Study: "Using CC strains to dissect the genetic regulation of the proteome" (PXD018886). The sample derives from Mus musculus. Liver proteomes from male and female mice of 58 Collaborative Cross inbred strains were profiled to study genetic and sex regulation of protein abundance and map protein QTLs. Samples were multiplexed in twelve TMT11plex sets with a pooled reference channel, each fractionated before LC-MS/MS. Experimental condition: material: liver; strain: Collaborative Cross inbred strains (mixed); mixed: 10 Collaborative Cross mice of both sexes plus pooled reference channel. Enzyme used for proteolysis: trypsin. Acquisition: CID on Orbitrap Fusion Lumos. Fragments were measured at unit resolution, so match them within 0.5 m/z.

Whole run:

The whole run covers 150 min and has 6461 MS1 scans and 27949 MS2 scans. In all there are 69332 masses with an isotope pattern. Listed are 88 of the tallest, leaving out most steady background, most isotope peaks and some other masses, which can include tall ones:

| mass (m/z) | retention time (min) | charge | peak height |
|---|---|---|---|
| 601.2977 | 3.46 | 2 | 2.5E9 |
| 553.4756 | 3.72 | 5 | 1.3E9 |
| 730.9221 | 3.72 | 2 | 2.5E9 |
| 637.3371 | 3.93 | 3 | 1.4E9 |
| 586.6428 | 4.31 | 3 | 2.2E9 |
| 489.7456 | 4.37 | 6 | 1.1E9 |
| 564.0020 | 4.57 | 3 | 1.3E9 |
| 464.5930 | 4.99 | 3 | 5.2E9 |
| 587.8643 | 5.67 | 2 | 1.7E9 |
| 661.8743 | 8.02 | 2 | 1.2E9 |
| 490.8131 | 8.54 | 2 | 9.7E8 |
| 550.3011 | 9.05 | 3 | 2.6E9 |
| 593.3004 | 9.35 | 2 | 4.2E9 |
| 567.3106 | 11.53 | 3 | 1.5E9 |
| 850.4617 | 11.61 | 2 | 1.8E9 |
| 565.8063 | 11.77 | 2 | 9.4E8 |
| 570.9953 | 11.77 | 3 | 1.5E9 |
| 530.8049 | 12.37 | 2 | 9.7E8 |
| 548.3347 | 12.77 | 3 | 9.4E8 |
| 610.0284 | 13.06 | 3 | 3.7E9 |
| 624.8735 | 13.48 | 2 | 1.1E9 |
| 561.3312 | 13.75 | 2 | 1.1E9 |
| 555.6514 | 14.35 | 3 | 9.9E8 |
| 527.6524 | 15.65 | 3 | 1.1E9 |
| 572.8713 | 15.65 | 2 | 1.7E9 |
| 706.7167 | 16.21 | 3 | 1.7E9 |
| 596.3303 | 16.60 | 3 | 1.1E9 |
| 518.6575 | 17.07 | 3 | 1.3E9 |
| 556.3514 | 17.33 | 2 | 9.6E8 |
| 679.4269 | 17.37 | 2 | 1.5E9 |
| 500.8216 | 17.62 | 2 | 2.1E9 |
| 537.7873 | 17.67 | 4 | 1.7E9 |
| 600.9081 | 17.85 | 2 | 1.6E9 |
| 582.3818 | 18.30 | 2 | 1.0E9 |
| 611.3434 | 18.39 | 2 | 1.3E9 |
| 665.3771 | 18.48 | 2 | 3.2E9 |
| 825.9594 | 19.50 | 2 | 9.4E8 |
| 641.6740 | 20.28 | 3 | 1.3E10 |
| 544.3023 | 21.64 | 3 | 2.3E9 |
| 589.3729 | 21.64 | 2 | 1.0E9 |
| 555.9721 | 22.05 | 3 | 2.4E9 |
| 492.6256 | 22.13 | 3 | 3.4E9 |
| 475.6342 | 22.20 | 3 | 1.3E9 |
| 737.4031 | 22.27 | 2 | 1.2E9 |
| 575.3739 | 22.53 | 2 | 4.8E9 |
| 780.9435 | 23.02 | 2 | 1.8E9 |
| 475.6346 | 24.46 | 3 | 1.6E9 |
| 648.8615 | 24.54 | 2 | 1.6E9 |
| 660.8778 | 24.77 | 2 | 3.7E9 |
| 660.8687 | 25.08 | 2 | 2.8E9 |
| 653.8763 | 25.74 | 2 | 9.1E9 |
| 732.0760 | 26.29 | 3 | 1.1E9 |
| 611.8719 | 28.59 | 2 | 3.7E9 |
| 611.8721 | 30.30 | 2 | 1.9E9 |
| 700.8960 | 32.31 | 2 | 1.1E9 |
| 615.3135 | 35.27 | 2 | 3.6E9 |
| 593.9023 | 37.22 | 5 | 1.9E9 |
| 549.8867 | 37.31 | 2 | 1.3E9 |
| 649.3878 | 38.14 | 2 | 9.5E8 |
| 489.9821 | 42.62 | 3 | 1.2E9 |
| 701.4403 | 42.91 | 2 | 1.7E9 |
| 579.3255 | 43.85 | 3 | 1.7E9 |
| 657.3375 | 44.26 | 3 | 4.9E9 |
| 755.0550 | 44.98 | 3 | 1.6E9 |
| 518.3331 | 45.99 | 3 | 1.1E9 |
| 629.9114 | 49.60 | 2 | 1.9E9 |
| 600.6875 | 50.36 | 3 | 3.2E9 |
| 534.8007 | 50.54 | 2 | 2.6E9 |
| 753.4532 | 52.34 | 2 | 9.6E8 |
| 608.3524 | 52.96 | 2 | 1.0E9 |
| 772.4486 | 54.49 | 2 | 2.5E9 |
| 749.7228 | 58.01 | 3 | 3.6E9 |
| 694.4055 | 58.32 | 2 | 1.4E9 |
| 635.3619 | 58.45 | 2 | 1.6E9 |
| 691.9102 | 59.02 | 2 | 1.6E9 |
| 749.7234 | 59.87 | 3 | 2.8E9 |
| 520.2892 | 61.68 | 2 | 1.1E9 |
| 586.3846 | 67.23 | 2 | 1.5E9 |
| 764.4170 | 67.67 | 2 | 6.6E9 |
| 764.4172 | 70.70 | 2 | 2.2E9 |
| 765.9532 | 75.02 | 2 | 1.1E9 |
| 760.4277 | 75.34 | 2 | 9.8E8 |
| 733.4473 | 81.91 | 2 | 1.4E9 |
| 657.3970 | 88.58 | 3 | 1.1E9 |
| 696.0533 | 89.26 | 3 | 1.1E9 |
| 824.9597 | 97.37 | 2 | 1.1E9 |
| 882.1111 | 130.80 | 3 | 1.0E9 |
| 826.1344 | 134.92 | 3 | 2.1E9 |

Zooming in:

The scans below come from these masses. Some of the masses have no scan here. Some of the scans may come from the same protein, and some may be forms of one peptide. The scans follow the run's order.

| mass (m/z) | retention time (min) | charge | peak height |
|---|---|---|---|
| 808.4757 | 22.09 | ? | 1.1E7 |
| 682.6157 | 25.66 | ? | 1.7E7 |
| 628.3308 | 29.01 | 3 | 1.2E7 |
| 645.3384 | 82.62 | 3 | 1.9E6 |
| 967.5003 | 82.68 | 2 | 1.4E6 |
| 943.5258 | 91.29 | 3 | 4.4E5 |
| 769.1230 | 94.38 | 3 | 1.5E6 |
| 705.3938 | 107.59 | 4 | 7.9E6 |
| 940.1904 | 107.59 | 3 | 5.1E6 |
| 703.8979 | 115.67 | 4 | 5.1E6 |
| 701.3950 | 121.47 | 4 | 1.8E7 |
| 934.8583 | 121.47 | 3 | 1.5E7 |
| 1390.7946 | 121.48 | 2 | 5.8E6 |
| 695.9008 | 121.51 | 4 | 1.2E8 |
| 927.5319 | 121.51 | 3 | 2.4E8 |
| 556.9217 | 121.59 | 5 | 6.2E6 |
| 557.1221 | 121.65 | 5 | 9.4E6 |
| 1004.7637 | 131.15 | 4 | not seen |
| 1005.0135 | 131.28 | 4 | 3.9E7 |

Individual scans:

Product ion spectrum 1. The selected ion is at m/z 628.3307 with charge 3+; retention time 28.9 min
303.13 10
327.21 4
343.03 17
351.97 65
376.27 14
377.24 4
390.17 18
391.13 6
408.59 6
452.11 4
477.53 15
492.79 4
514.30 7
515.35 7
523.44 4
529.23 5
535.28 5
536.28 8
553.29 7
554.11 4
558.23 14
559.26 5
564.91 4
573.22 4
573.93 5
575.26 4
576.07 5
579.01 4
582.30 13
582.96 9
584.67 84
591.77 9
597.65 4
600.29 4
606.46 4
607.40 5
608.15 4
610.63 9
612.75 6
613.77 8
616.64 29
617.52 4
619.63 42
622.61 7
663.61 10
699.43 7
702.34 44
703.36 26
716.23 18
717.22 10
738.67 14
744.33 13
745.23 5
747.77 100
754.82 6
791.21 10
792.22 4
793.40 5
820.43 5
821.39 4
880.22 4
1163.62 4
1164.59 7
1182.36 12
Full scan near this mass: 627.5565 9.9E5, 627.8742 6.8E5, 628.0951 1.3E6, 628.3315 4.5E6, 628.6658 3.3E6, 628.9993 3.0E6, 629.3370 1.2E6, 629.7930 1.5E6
First choice: [+42.0106]-MESPAASPPASLPQTK[+229.1629] (confidence 0.99)
Protein: Dual specificity mitogen-activated protein kinase kinase 3 (Map2k3, O09110)
Assigned peaks: 303.13 b(2)+; 351.97 y(4)++; 376.27 y(1)+; 377.24 y(1)+ isotope; 390.17 b(3)+; 391.13 b(3)+ isotope; 477.53 y(2)+; 558.23 b(5)+; 559.26 b(5)+ isotope; 582.30 b(12)-H2O++; 584.67 y(9)++; 591.77 b(12)++; 663.61 y(11)++; 702.34 y(4)+; 703.36 y(4)+ isotope; 716.23 b(7)+; 717.22 b(7)+ isotope; 738.67 y(13)-H2O++; 747.77 y(13)++; 791.21 y(14)++

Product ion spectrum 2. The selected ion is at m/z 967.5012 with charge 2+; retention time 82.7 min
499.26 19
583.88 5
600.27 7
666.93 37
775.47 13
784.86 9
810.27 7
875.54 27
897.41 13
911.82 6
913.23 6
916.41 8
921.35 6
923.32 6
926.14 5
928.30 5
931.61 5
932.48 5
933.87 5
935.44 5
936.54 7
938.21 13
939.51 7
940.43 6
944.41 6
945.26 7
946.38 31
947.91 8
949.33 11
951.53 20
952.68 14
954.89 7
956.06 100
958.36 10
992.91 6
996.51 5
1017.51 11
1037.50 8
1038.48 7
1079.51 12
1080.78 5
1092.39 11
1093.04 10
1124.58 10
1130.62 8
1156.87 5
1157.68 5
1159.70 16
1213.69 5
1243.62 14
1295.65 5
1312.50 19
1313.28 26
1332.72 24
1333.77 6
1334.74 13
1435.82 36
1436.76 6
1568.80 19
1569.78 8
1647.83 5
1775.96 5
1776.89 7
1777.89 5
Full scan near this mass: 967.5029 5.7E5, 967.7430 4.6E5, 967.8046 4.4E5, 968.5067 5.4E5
First choice: [+229.1629]-GPDFEYVSPIPAWAR (confidence 0.99)
Protein: Pseudouridylate synthase RPUSD2 (Rpusd2, Q149F1)
Assigned peaks: 499.26 b(3)+; 600.27 y(5)+; 775.47 b(5)+; 897.41 y(8)+; 958.36 precursor-H2O++; 996.51 y(9)+; 1037.50 b(7)+; 1124.58 b(8)+; 1159.70 y(10)+; 1334.74 b(10)+; 1435.82 y(12)+; 1436.76 y(12)+ isotope; 1647.83 y(14)+

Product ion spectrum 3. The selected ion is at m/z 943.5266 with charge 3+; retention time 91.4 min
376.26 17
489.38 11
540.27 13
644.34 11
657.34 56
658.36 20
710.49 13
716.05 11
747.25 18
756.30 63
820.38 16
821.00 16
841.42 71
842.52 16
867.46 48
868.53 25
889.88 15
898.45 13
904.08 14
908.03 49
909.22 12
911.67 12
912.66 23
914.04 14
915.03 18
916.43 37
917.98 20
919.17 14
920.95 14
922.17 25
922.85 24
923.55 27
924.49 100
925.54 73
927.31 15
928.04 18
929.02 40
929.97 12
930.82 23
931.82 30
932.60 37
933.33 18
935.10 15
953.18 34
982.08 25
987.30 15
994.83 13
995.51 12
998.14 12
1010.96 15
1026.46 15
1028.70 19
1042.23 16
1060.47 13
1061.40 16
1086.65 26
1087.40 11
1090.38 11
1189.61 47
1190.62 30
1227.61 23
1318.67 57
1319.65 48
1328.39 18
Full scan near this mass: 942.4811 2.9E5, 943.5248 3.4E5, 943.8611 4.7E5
First choice: [+229.1629]-IVSW[+31.9898]SQAGVEPSVM[+15.9949]GVGPIPAIK[+229.1629] (confidence 0.80)
Protein: Acetyl-CoA acetyltransferase, cytosolic (Acat2, Q8CAY6), if the peptide is right
Assigned peaks: 376.26 y(1)+; 489.38 y(2)+; 657.34 y(4)+; 658.36 y(4)+ isotope; 747.25 b(4)+; 756.30 y(13)++; 820.38 y(14)++; 867.46 y(6)+; 868.53 y(6)+ isotope; 898.45 y(16)++; 924.49 y(7)+; 925.54 y(7)+ isotope; 953.18 b(16)++; 998.14 y(18)++; 1086.65 b(19)++; 1090.38 b(8)+; 1189.61 b(9)+; 1190.62 b(9)+ isotope; 1227.61 y(10)+; 1318.67 b(10)+; 1319.65 b(10)+ isotope

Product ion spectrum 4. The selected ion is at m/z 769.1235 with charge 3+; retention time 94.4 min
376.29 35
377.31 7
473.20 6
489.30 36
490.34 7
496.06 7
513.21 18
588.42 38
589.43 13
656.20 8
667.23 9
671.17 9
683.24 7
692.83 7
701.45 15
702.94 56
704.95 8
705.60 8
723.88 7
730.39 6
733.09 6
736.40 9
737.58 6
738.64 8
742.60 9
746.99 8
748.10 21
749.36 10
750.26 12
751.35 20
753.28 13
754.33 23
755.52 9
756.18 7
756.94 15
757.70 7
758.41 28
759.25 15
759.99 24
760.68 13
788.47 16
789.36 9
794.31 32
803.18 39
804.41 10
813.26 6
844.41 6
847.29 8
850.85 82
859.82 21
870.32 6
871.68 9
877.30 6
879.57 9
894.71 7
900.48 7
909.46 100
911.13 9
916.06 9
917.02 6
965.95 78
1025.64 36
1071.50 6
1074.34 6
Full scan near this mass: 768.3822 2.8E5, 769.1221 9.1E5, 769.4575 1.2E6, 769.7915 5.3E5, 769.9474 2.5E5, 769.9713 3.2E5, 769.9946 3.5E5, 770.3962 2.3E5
First choice: [+229.1629]-LHLNEEPVQDLSIVLK[+229.1629] (confidence 0.90)
Protein: Pseudouridylate synthase RPUSD2 (Rpusd2, Q149F1)
Assigned peaks: 376.29 y(1)+; 377.31 y(1)+ isotope; 489.30 y(2)+; 490.34 y(2)+ isotope; 588.42 y(3)+; 589.43 y(3)+ isotope; 671.17 y(10)++; 701.45 y(4)+; 702.94 b(10)++; 788.47 y(5)+; 789.36 y(5)+ isotope; 803.18 b(12)++; 859.82 b(13)++; 909.46 b(14)++; 965.95 b(15)++

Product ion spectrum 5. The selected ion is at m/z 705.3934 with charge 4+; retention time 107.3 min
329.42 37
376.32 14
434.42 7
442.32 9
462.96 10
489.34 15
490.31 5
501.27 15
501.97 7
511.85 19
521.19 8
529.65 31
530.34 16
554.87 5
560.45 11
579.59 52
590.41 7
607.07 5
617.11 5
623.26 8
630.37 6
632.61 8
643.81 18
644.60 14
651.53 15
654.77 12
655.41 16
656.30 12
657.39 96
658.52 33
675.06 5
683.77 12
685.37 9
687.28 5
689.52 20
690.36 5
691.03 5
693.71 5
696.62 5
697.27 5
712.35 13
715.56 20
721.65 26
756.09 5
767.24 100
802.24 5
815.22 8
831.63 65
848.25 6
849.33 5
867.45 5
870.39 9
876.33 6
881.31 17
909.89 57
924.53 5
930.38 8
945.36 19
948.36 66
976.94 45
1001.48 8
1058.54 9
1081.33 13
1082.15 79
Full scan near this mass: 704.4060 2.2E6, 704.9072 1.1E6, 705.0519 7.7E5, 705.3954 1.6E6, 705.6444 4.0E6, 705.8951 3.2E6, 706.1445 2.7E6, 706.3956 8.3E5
First choice: [+229.1629]-IVSWSQAGVEPSVM[+15.9949]GVGPIPAIK[+229.1629] with a sodium ion in place of a proton (+21.982 Da); the site is not settled (confidence 0.90)
Protein: Acetyl-CoA acetyltransferase, cytosolic (Acat2, Q8CAY6)
Assigned peaks: 329.42 y(4)++; 376.32 y(1)+; 434.42 y(6)++; 442.32 b(2)+; 462.96 y(7)++; 489.34 y(2)+; 490.31 y(2)+ isotope; 501.27 a(3)+ or b(7)++; 560.45 y(3)+; 579.59 b(9)++; 657.39 y(4)+; 658.52 y(4)+ isotope; 715.56 b(4)+; 756.09 y(13)++; 831.63 y(14)++; 867.45 y(6)+; 870.39 b(14)++; 881.31 y(15)++; 909.89 y(16)++; 924.53 y(7)+; 930.38 b(6)+; 945.36 y(17)++; 948.36 b(16)++; 976.94 b(17)++; 1001.48 b(7)+; 1058.54 b(8)+

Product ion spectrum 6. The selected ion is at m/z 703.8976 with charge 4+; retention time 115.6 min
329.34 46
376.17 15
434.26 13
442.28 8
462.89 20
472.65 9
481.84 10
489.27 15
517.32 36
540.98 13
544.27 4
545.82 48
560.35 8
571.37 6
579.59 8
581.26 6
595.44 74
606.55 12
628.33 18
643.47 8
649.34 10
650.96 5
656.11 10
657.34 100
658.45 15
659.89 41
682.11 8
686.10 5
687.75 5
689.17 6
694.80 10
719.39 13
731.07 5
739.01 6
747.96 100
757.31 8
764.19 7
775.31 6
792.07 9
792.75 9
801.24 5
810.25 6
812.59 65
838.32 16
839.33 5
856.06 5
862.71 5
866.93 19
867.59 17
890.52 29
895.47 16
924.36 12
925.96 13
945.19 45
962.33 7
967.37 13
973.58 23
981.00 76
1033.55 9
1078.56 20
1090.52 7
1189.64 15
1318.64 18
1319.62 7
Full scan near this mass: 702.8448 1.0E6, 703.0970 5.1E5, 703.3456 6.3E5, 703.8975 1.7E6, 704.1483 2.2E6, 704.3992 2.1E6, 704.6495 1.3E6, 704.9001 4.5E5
Relative to scan 5, the neutral mass is about 5.98 Da lighter. Shared peaks include that scan's y(1)+, y(2)+, y(3)+, y(4)+, y(4)++, y(6)+, y(6)++ and y(7)++. Moved by the same mass, divided by the ion's charge: scan 5's b(14)++ to 866.93, b(16)++ to 945.19, b(17)++ to 973.58.
First choice: [+229.1629]-IVSW[+31.9898]SQAGVEPSVMGVGPIPAIK[+229.1629] (confidence 0.80)
Protein: Acetyl-CoA acetyltransferase, cytosolic (Acat2, Q8CAY6), if the peptide is right
Assigned peaks: 329.34 y(4)++; 376.17 y(1)+; 434.26 y(6)++; 442.28 b(2)+; 462.89 y(7)++; 481.84 b(6)++; 489.27 y(2)+; 517.32 b(7)++; 540.98 y(9)++; 545.82 b(8)++; 560.35 y(3)+; 595.44 b(9)++; 606.55 y(10)++; 656.11 y(11)++; 657.34 y(4)+; 658.45 y(4)+ isotope; 659.89 b(10)++; 719.39 a(4)+; 739.01 y(13)-H2O++; 747.96 y(13)++; 801.24 b(13)++; 812.59 y(14)++; 866.93 b(14)++; 867.59 y(6)+; 890.52 y(16)++; 895.47 b(15)++; 925.96 y(17)++; 945.19 b(16)++; 962.33 b(6)+; 973.58 b(17)++; 981.00 y(18)-H2O++; 1033.55 b(7)+ or y(19)++; 1078.56 b(19)++; 1090.52 b(8)+; 1189.64 b(9)+; 1318.64 b(10)+; 1319.62 b(10)+ isotope

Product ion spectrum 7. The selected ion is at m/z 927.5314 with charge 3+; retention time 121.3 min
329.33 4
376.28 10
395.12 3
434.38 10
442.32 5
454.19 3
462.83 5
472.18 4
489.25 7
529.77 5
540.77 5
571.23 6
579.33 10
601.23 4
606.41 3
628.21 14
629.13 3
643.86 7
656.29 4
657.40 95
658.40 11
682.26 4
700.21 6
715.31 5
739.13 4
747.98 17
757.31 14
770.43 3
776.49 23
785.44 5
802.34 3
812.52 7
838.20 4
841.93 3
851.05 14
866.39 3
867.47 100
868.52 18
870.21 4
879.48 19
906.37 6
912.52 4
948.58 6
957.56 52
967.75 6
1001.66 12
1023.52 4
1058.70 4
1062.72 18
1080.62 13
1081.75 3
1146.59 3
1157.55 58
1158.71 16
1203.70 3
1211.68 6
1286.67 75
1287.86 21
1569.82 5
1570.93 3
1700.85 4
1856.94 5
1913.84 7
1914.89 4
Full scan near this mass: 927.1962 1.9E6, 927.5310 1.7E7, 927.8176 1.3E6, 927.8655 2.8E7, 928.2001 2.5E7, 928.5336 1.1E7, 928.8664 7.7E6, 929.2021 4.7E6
Against scan 5, the neutral mass is about 37.97 Da lighter. Shared peaks include scan 5's b(9)++, y(1)+, y(2)+, y(4)+, y(4)++, y(6)+, y(6)++ and y(7)++. Moved by the same mass, divided by the ion's charge: scan 5's b(14)++ to 851.05, b(17)++ to 957.56, y(14)++ to 812.52.
First choice: [+229.1629]-IVSWSQAGVEPSVMGVGPIPAIK[+229.1629] (confidence 0.99)
Protein: Acetyl-CoA acetyltransferase, cytosolic (Acat2, Q8CAY6)
Assigned peaks: 329.33 y(4)++; 376.28 y(1)+; 434.38 y(6)++; 442.32 b(2)+; 462.83 y(7)++; 472.18 y(2)-NH3+; 489.25 y(2)+; 540.77 y(9)++; 579.33 b(9)++; 606.41 y(10)++; 657.40 y(4)+; 658.40 y(4)+ isotope; 715.31 b(4)+; 747.98 y(13)++; 770.43 y(5)+; 776.49 b(13)-H2O++; 802.34 b(5)+; 812.52 y(14)++; 841.93 b(14)-H2O++; 851.05 b(14)++; 867.47 y(6)+; 868.52 y(6)+ isotope; 879.48 b(15)++; 912.52 b(6)-H2O+; 948.58 b(17)-H2O++; 957.56 b(17)++; 1001.66 b(7)+; 1023.52 y(8)+; 1062.72 b(19)++; 1080.62 y(9)+; 1081.75 y(9)+ isotope; 1146.59 b(21)++; 1157.55 b(9)+; 1158.71 b(9)+ isotope; 1211.68 y(10)+; 1286.67 b(10)+; 1287.86 b(10)+ isotope; 1569.82 b(13)+; 1570.93 b(13)+ isotope; 1700.85 b(14)+; 1856.94 b(16)+; 1913.84 b(17)+; 1914.89 b(17)+ isotope

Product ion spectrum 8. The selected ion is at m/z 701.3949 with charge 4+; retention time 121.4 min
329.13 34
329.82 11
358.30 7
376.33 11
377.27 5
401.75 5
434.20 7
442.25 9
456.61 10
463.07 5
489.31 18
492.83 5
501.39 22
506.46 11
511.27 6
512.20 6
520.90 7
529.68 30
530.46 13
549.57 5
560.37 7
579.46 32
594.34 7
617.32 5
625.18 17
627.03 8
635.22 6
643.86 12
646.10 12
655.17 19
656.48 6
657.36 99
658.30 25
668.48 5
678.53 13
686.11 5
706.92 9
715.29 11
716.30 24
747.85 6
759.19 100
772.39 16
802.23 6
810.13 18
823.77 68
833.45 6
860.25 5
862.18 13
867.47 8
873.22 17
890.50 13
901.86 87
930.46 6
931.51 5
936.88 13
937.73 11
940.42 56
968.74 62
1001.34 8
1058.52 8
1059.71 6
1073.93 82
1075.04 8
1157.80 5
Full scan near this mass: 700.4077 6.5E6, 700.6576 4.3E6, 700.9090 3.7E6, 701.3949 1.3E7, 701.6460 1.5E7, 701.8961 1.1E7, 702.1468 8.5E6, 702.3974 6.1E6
Against scan 5, the neutral mass is about 15.99 Da lighter. Recurring here: that scan's b(8)+, b(9)++, y(1)+, y(2)+, y(3)+, y(4)+, y(4)++ and y(6)+. Shifted by that mass, divided by the ion's charge: that scan's b(14)++ to 862.18, b(16)++ to 940.42, b(17)++ to 968.74, y(13)++ to 747.85, y(14)++ to 823.77.
First choice: [+229.1629]-IVSWSQAGVEPSVMGVGPIPAIK[+229.1629] + a sodium ion in place of a proton (+21.982 Da) (site open) (confidence 0.90)
Protein: Acetyl-CoA acetyltransferase, cytosolic (Acat2, Q8CAY6)
Assigned peaks: 329.13 y(4)++; 376.33 y(1)+; 442.25 b(2)+; 489.31 y(2)+; 501.39 a(3)+ or b(7)++; 511.27 b(3)-H2O+; 560.37 y(3)+; 579.46 b(9)++; 657.36 y(4)+; 658.30 y(4)+ isotope; 715.29 b(4)+; 747.85 y(13)++; 802.23 b(5)+; 823.77 y(14)++; 862.18 b(14)++; 867.47 y(6)+; 873.22 y(15)++; 890.50 b(15)++; 901.86 y(16)++; 930.46 b(6)+; 936.88 y(17)++; 940.42 b(16)++; 968.74 b(17)++; 1001.34 y(18)++ or b(7)+; 1058.52 b(8)+; 1059.71 b(8)+ isotope; 1073.93 b(19)++

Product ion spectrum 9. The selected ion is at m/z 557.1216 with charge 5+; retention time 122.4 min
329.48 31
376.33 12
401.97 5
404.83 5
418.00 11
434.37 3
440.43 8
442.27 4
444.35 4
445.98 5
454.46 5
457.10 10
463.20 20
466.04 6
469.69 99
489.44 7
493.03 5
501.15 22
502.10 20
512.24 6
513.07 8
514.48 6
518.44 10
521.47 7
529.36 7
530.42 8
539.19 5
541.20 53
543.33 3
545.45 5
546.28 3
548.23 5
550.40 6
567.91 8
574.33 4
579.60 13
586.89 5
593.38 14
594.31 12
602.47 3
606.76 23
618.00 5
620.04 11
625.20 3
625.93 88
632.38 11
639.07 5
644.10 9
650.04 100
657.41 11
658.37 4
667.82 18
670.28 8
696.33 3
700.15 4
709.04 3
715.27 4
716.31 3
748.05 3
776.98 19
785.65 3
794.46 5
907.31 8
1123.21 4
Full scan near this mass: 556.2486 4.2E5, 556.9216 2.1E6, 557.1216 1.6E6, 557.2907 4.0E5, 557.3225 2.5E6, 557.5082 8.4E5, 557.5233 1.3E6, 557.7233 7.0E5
First choice: [+229.1629]-IVSWSQAGVEPSVMGVGPIPAIK[+229.1629] picked at isotope +1 (confidence 0.98)
Protein: Acetyl-CoA acetyltransferase, cytosolic (Acat2, Q8CAY6)
Assigned peaks: 329.48 y(4)++; 376.33 y(1)+; 442.27 b(2)+; 463.20 y(7)++; 489.44 y(2)+; 529.36 b(3)+; 541.20 y(9)++; 543.33 y(3)-NH3+; 579.60 b(9)++; 606.76 y(10)++; 644.10 b(10)++; 657.41 y(4)+; 658.37 y(4)+ isotope; 748.05 y(13)++

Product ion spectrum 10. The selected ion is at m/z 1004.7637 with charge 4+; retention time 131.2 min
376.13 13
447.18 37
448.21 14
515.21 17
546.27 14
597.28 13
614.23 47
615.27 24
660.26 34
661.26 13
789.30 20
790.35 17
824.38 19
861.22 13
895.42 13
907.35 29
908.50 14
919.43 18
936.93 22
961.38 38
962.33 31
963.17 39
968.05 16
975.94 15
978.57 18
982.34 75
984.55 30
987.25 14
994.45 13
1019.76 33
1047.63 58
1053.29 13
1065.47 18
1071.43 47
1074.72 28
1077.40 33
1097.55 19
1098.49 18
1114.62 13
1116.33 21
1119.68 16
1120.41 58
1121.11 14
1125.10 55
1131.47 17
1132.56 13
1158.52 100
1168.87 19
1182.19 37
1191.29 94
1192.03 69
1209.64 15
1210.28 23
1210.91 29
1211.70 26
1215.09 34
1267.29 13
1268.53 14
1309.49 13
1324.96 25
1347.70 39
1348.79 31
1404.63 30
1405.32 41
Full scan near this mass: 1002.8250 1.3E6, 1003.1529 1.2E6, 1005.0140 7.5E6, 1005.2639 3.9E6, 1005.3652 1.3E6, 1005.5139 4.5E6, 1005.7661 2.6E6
First choice: [+229.1629]-VGEVPLADSILC[+57.0215]DGLTDAFHNYHMGITAENVAK[+229.1629] (confidence 0.99)
Protein: a variant or close relative of Acetyl-CoA acetyltransferase, cytosolic (Acat2, Q8CAY6)
Assigned peaks: 376.13 y(1)+; 447.18 y(2)+; 448.21 y(2)+ isotope; 515.21 b(3)+; 546.27 y(3)+; 614.23 b(4)+; 615.27 b(4)+ isotope; 660.26 y(4)+; 661.26 y(4)+ isotope; 789.30 y(5)+; 824.38 b(6)+; 895.42 b(7)+; 907.35 y(14)++; 961.38 y(7)+; 1097.55 b(9)+; 1119.68 b(29)+++; 1131.47 y(9)+; 1132.56 y(9)+ isotope; 1209.64 y(20)++; 1210.91 y(31)+++; 1267.29 y(21)++; 1309.49 b(22)++

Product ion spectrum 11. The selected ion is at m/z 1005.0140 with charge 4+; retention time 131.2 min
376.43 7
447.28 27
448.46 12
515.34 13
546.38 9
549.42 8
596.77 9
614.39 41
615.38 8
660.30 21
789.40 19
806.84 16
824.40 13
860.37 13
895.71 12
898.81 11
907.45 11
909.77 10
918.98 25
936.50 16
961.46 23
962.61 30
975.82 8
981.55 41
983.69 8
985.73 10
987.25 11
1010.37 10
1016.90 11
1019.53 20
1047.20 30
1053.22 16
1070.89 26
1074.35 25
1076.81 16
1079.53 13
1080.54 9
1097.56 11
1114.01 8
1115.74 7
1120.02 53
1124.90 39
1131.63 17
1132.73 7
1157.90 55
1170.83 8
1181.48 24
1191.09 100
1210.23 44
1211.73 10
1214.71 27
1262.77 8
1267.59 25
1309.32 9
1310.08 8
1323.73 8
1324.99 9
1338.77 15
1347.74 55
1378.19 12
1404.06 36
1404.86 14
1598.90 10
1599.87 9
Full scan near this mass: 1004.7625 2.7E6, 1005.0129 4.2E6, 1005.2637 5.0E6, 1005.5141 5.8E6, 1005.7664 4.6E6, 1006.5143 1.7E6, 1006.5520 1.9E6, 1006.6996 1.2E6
First choice: [+229.1629]-VGEVPLADSILC[+57.0215]DGLTDAFHN[+0.9840]YHMGITAENVAK[+229.1629] (confidence 0.45); else [+229.1629]-VGEVPLADSILC[+57.0215]DGLTDAFHNYHMGITAENVAK[+229.1629] picked at isotope +1 (confidence 0.45)
Protein: a variant or close relative of Acetyl-CoA acetyltransferase, cytosolic (Acat2, Q8CAY6)
Assigned peaks (first sequence): 447.28 y(2)+; 515.34 b(3)+; 546.38 y(3)+; 549.42 b(9)++; 614.39 b(4)+; 615.38 b(4)+ isotope; 660.30 y(4)+; 789.40 y(5)+; 824.40 b(6)+; 860.37 y(6)+; 936.50 y(23)+++; 961.46 y(7)+; 981.55 y(15)++; 1010.37 b(8)+; 1016.90 y(16)++; 1019.53 b(18)-H2O++ or b(26)+++; 1053.22 b(27)+++; 1074.35 y(17)++; 1076.81 b(28)+++; 1079.53 b(9)-H2O+; 1080.54 b(9)-H2O+ isotope; 1097.56 b(9)+; 1120.02 b(29)+++; 1124.90 y(18)++; 1131.63 y(9)+; 1132.73 y(9)+ isotope; 1157.90 b(30)+++; 1170.83 b(20)++; 1181.48 y(19)++; 1191.09 b(31)+++; 1210.23 y(20)++; 1214.71 b(32)+++; 1262.77 y(10)+; 1267.59 y(21)++; 1323.73 b(11)+; 1338.77 y(22)-H2O++; 1347.74 y(22)++; 1378.19 b(23)++; 1404.06 y(23)++; 1598.90 b(13)+; 1599.87 b(13)+ isotope

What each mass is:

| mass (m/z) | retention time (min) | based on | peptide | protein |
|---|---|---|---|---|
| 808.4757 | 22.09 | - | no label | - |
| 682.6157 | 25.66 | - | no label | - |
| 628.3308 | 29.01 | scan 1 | [+42.0106]-MESPAASPPASLPQTK[+229.1629] | Map2k3 |
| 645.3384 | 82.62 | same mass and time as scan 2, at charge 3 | [+229.1629]-GPDFEYVSPIPAWAR | Rpusd2 |
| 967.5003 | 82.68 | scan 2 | [+229.1629]-GPDFEYVSPIPAWAR | Rpusd2 |
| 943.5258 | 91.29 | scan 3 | [+229.1629]-IVSW[+31.9898]SQAGVEPSVM[+15.9949]GVGPIPAIK[+229.1629] (uncertain) | Acat2, if the peptide is right |
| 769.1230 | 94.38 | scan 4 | [+229.1629]-LHLNEEPVQDLSIVLK[+229.1629] | Rpusd2 |
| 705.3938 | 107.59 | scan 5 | [+229.1629]-IVSWSQAGVEPSVM[+15.9949]GVGPIPAIK[+229.1629] plus a sodium ion in place of a proton (+21.982 Da), site not determined | Acat2 |
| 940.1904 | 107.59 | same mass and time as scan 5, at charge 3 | [+229.1629]-IVSWSQAGVEPSVM[+15.9949]GVGPIPAIK[+229.1629] plus a sodium ion in place of a proton (+21.982 Da), site not determined | Acat2 |
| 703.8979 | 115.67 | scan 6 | [+229.1629]-IVSW[+31.9898]SQAGVEPSVMGVGPIPAIK[+229.1629] (uncertain) | Acat2, if the peptide is right |
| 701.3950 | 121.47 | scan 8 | [+229.1629]-IVSWSQAGVEPSVMGVGPIPAIK[+229.1629] with a sodium ion in place of a proton (+21.982 Da); the site is not settled | Acat2 |
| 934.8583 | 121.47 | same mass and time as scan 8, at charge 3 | [+229.1629]-IVSWSQAGVEPSVMGVGPIPAIK[+229.1629] plus a sodium ion in place of a proton (+21.982 Da), site not determined | Acat2 |
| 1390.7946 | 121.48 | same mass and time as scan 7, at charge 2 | [+229.1629]-IVSWSQAGVEPSVMGVGPIPAIK[+229.1629] | Acat2 |
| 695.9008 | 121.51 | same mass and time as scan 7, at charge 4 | [+229.1629]-IVSWSQAGVEPSVMGVGPIPAIK[+229.1629] | Acat2 |
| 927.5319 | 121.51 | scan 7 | [+229.1629]-IVSWSQAGVEPSVMGVGPIPAIK[+229.1629] | Acat2 |
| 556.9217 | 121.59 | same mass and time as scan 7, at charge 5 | [+229.1629]-IVSWSQAGVEPSVMGVGPIPAIK[+229.1629] | Acat2 |
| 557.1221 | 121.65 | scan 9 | [+229.1629]-IVSWSQAGVEPSVMGVGPIPAIK[+229.1629] picked at isotope +1 | Acat2 |
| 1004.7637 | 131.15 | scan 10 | [+229.1629]-VGEVPLADSILC[+57.0215]DGLTDAFHNYHMGITAENVAK[+229.1629] | a variant or close relative of Acat2 |
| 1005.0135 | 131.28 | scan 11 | [+229.1629]-VGEVPLADSILC[+57.0215]DGLTDAFHN[+0.9840]YHMGITAENVAK[+229.1629] (uncertain) | a variant or close relative of Acat2 |

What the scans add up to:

- Scans 2 and 4: 2 peptides of Pseudouridylate synthase RPUSD2 (Rpusd2, Q149F1). These scans cover residues 200-215 and 533-547 of its 553 residues.
- Scans 5, 7, 8, 9, 10 and 11: 2 peptides of Acetyl-CoA acetyltransferase, cytosolic (Acat2, Q8CAY6) or of its close relatives. Scans 3 and 6 may belong here too.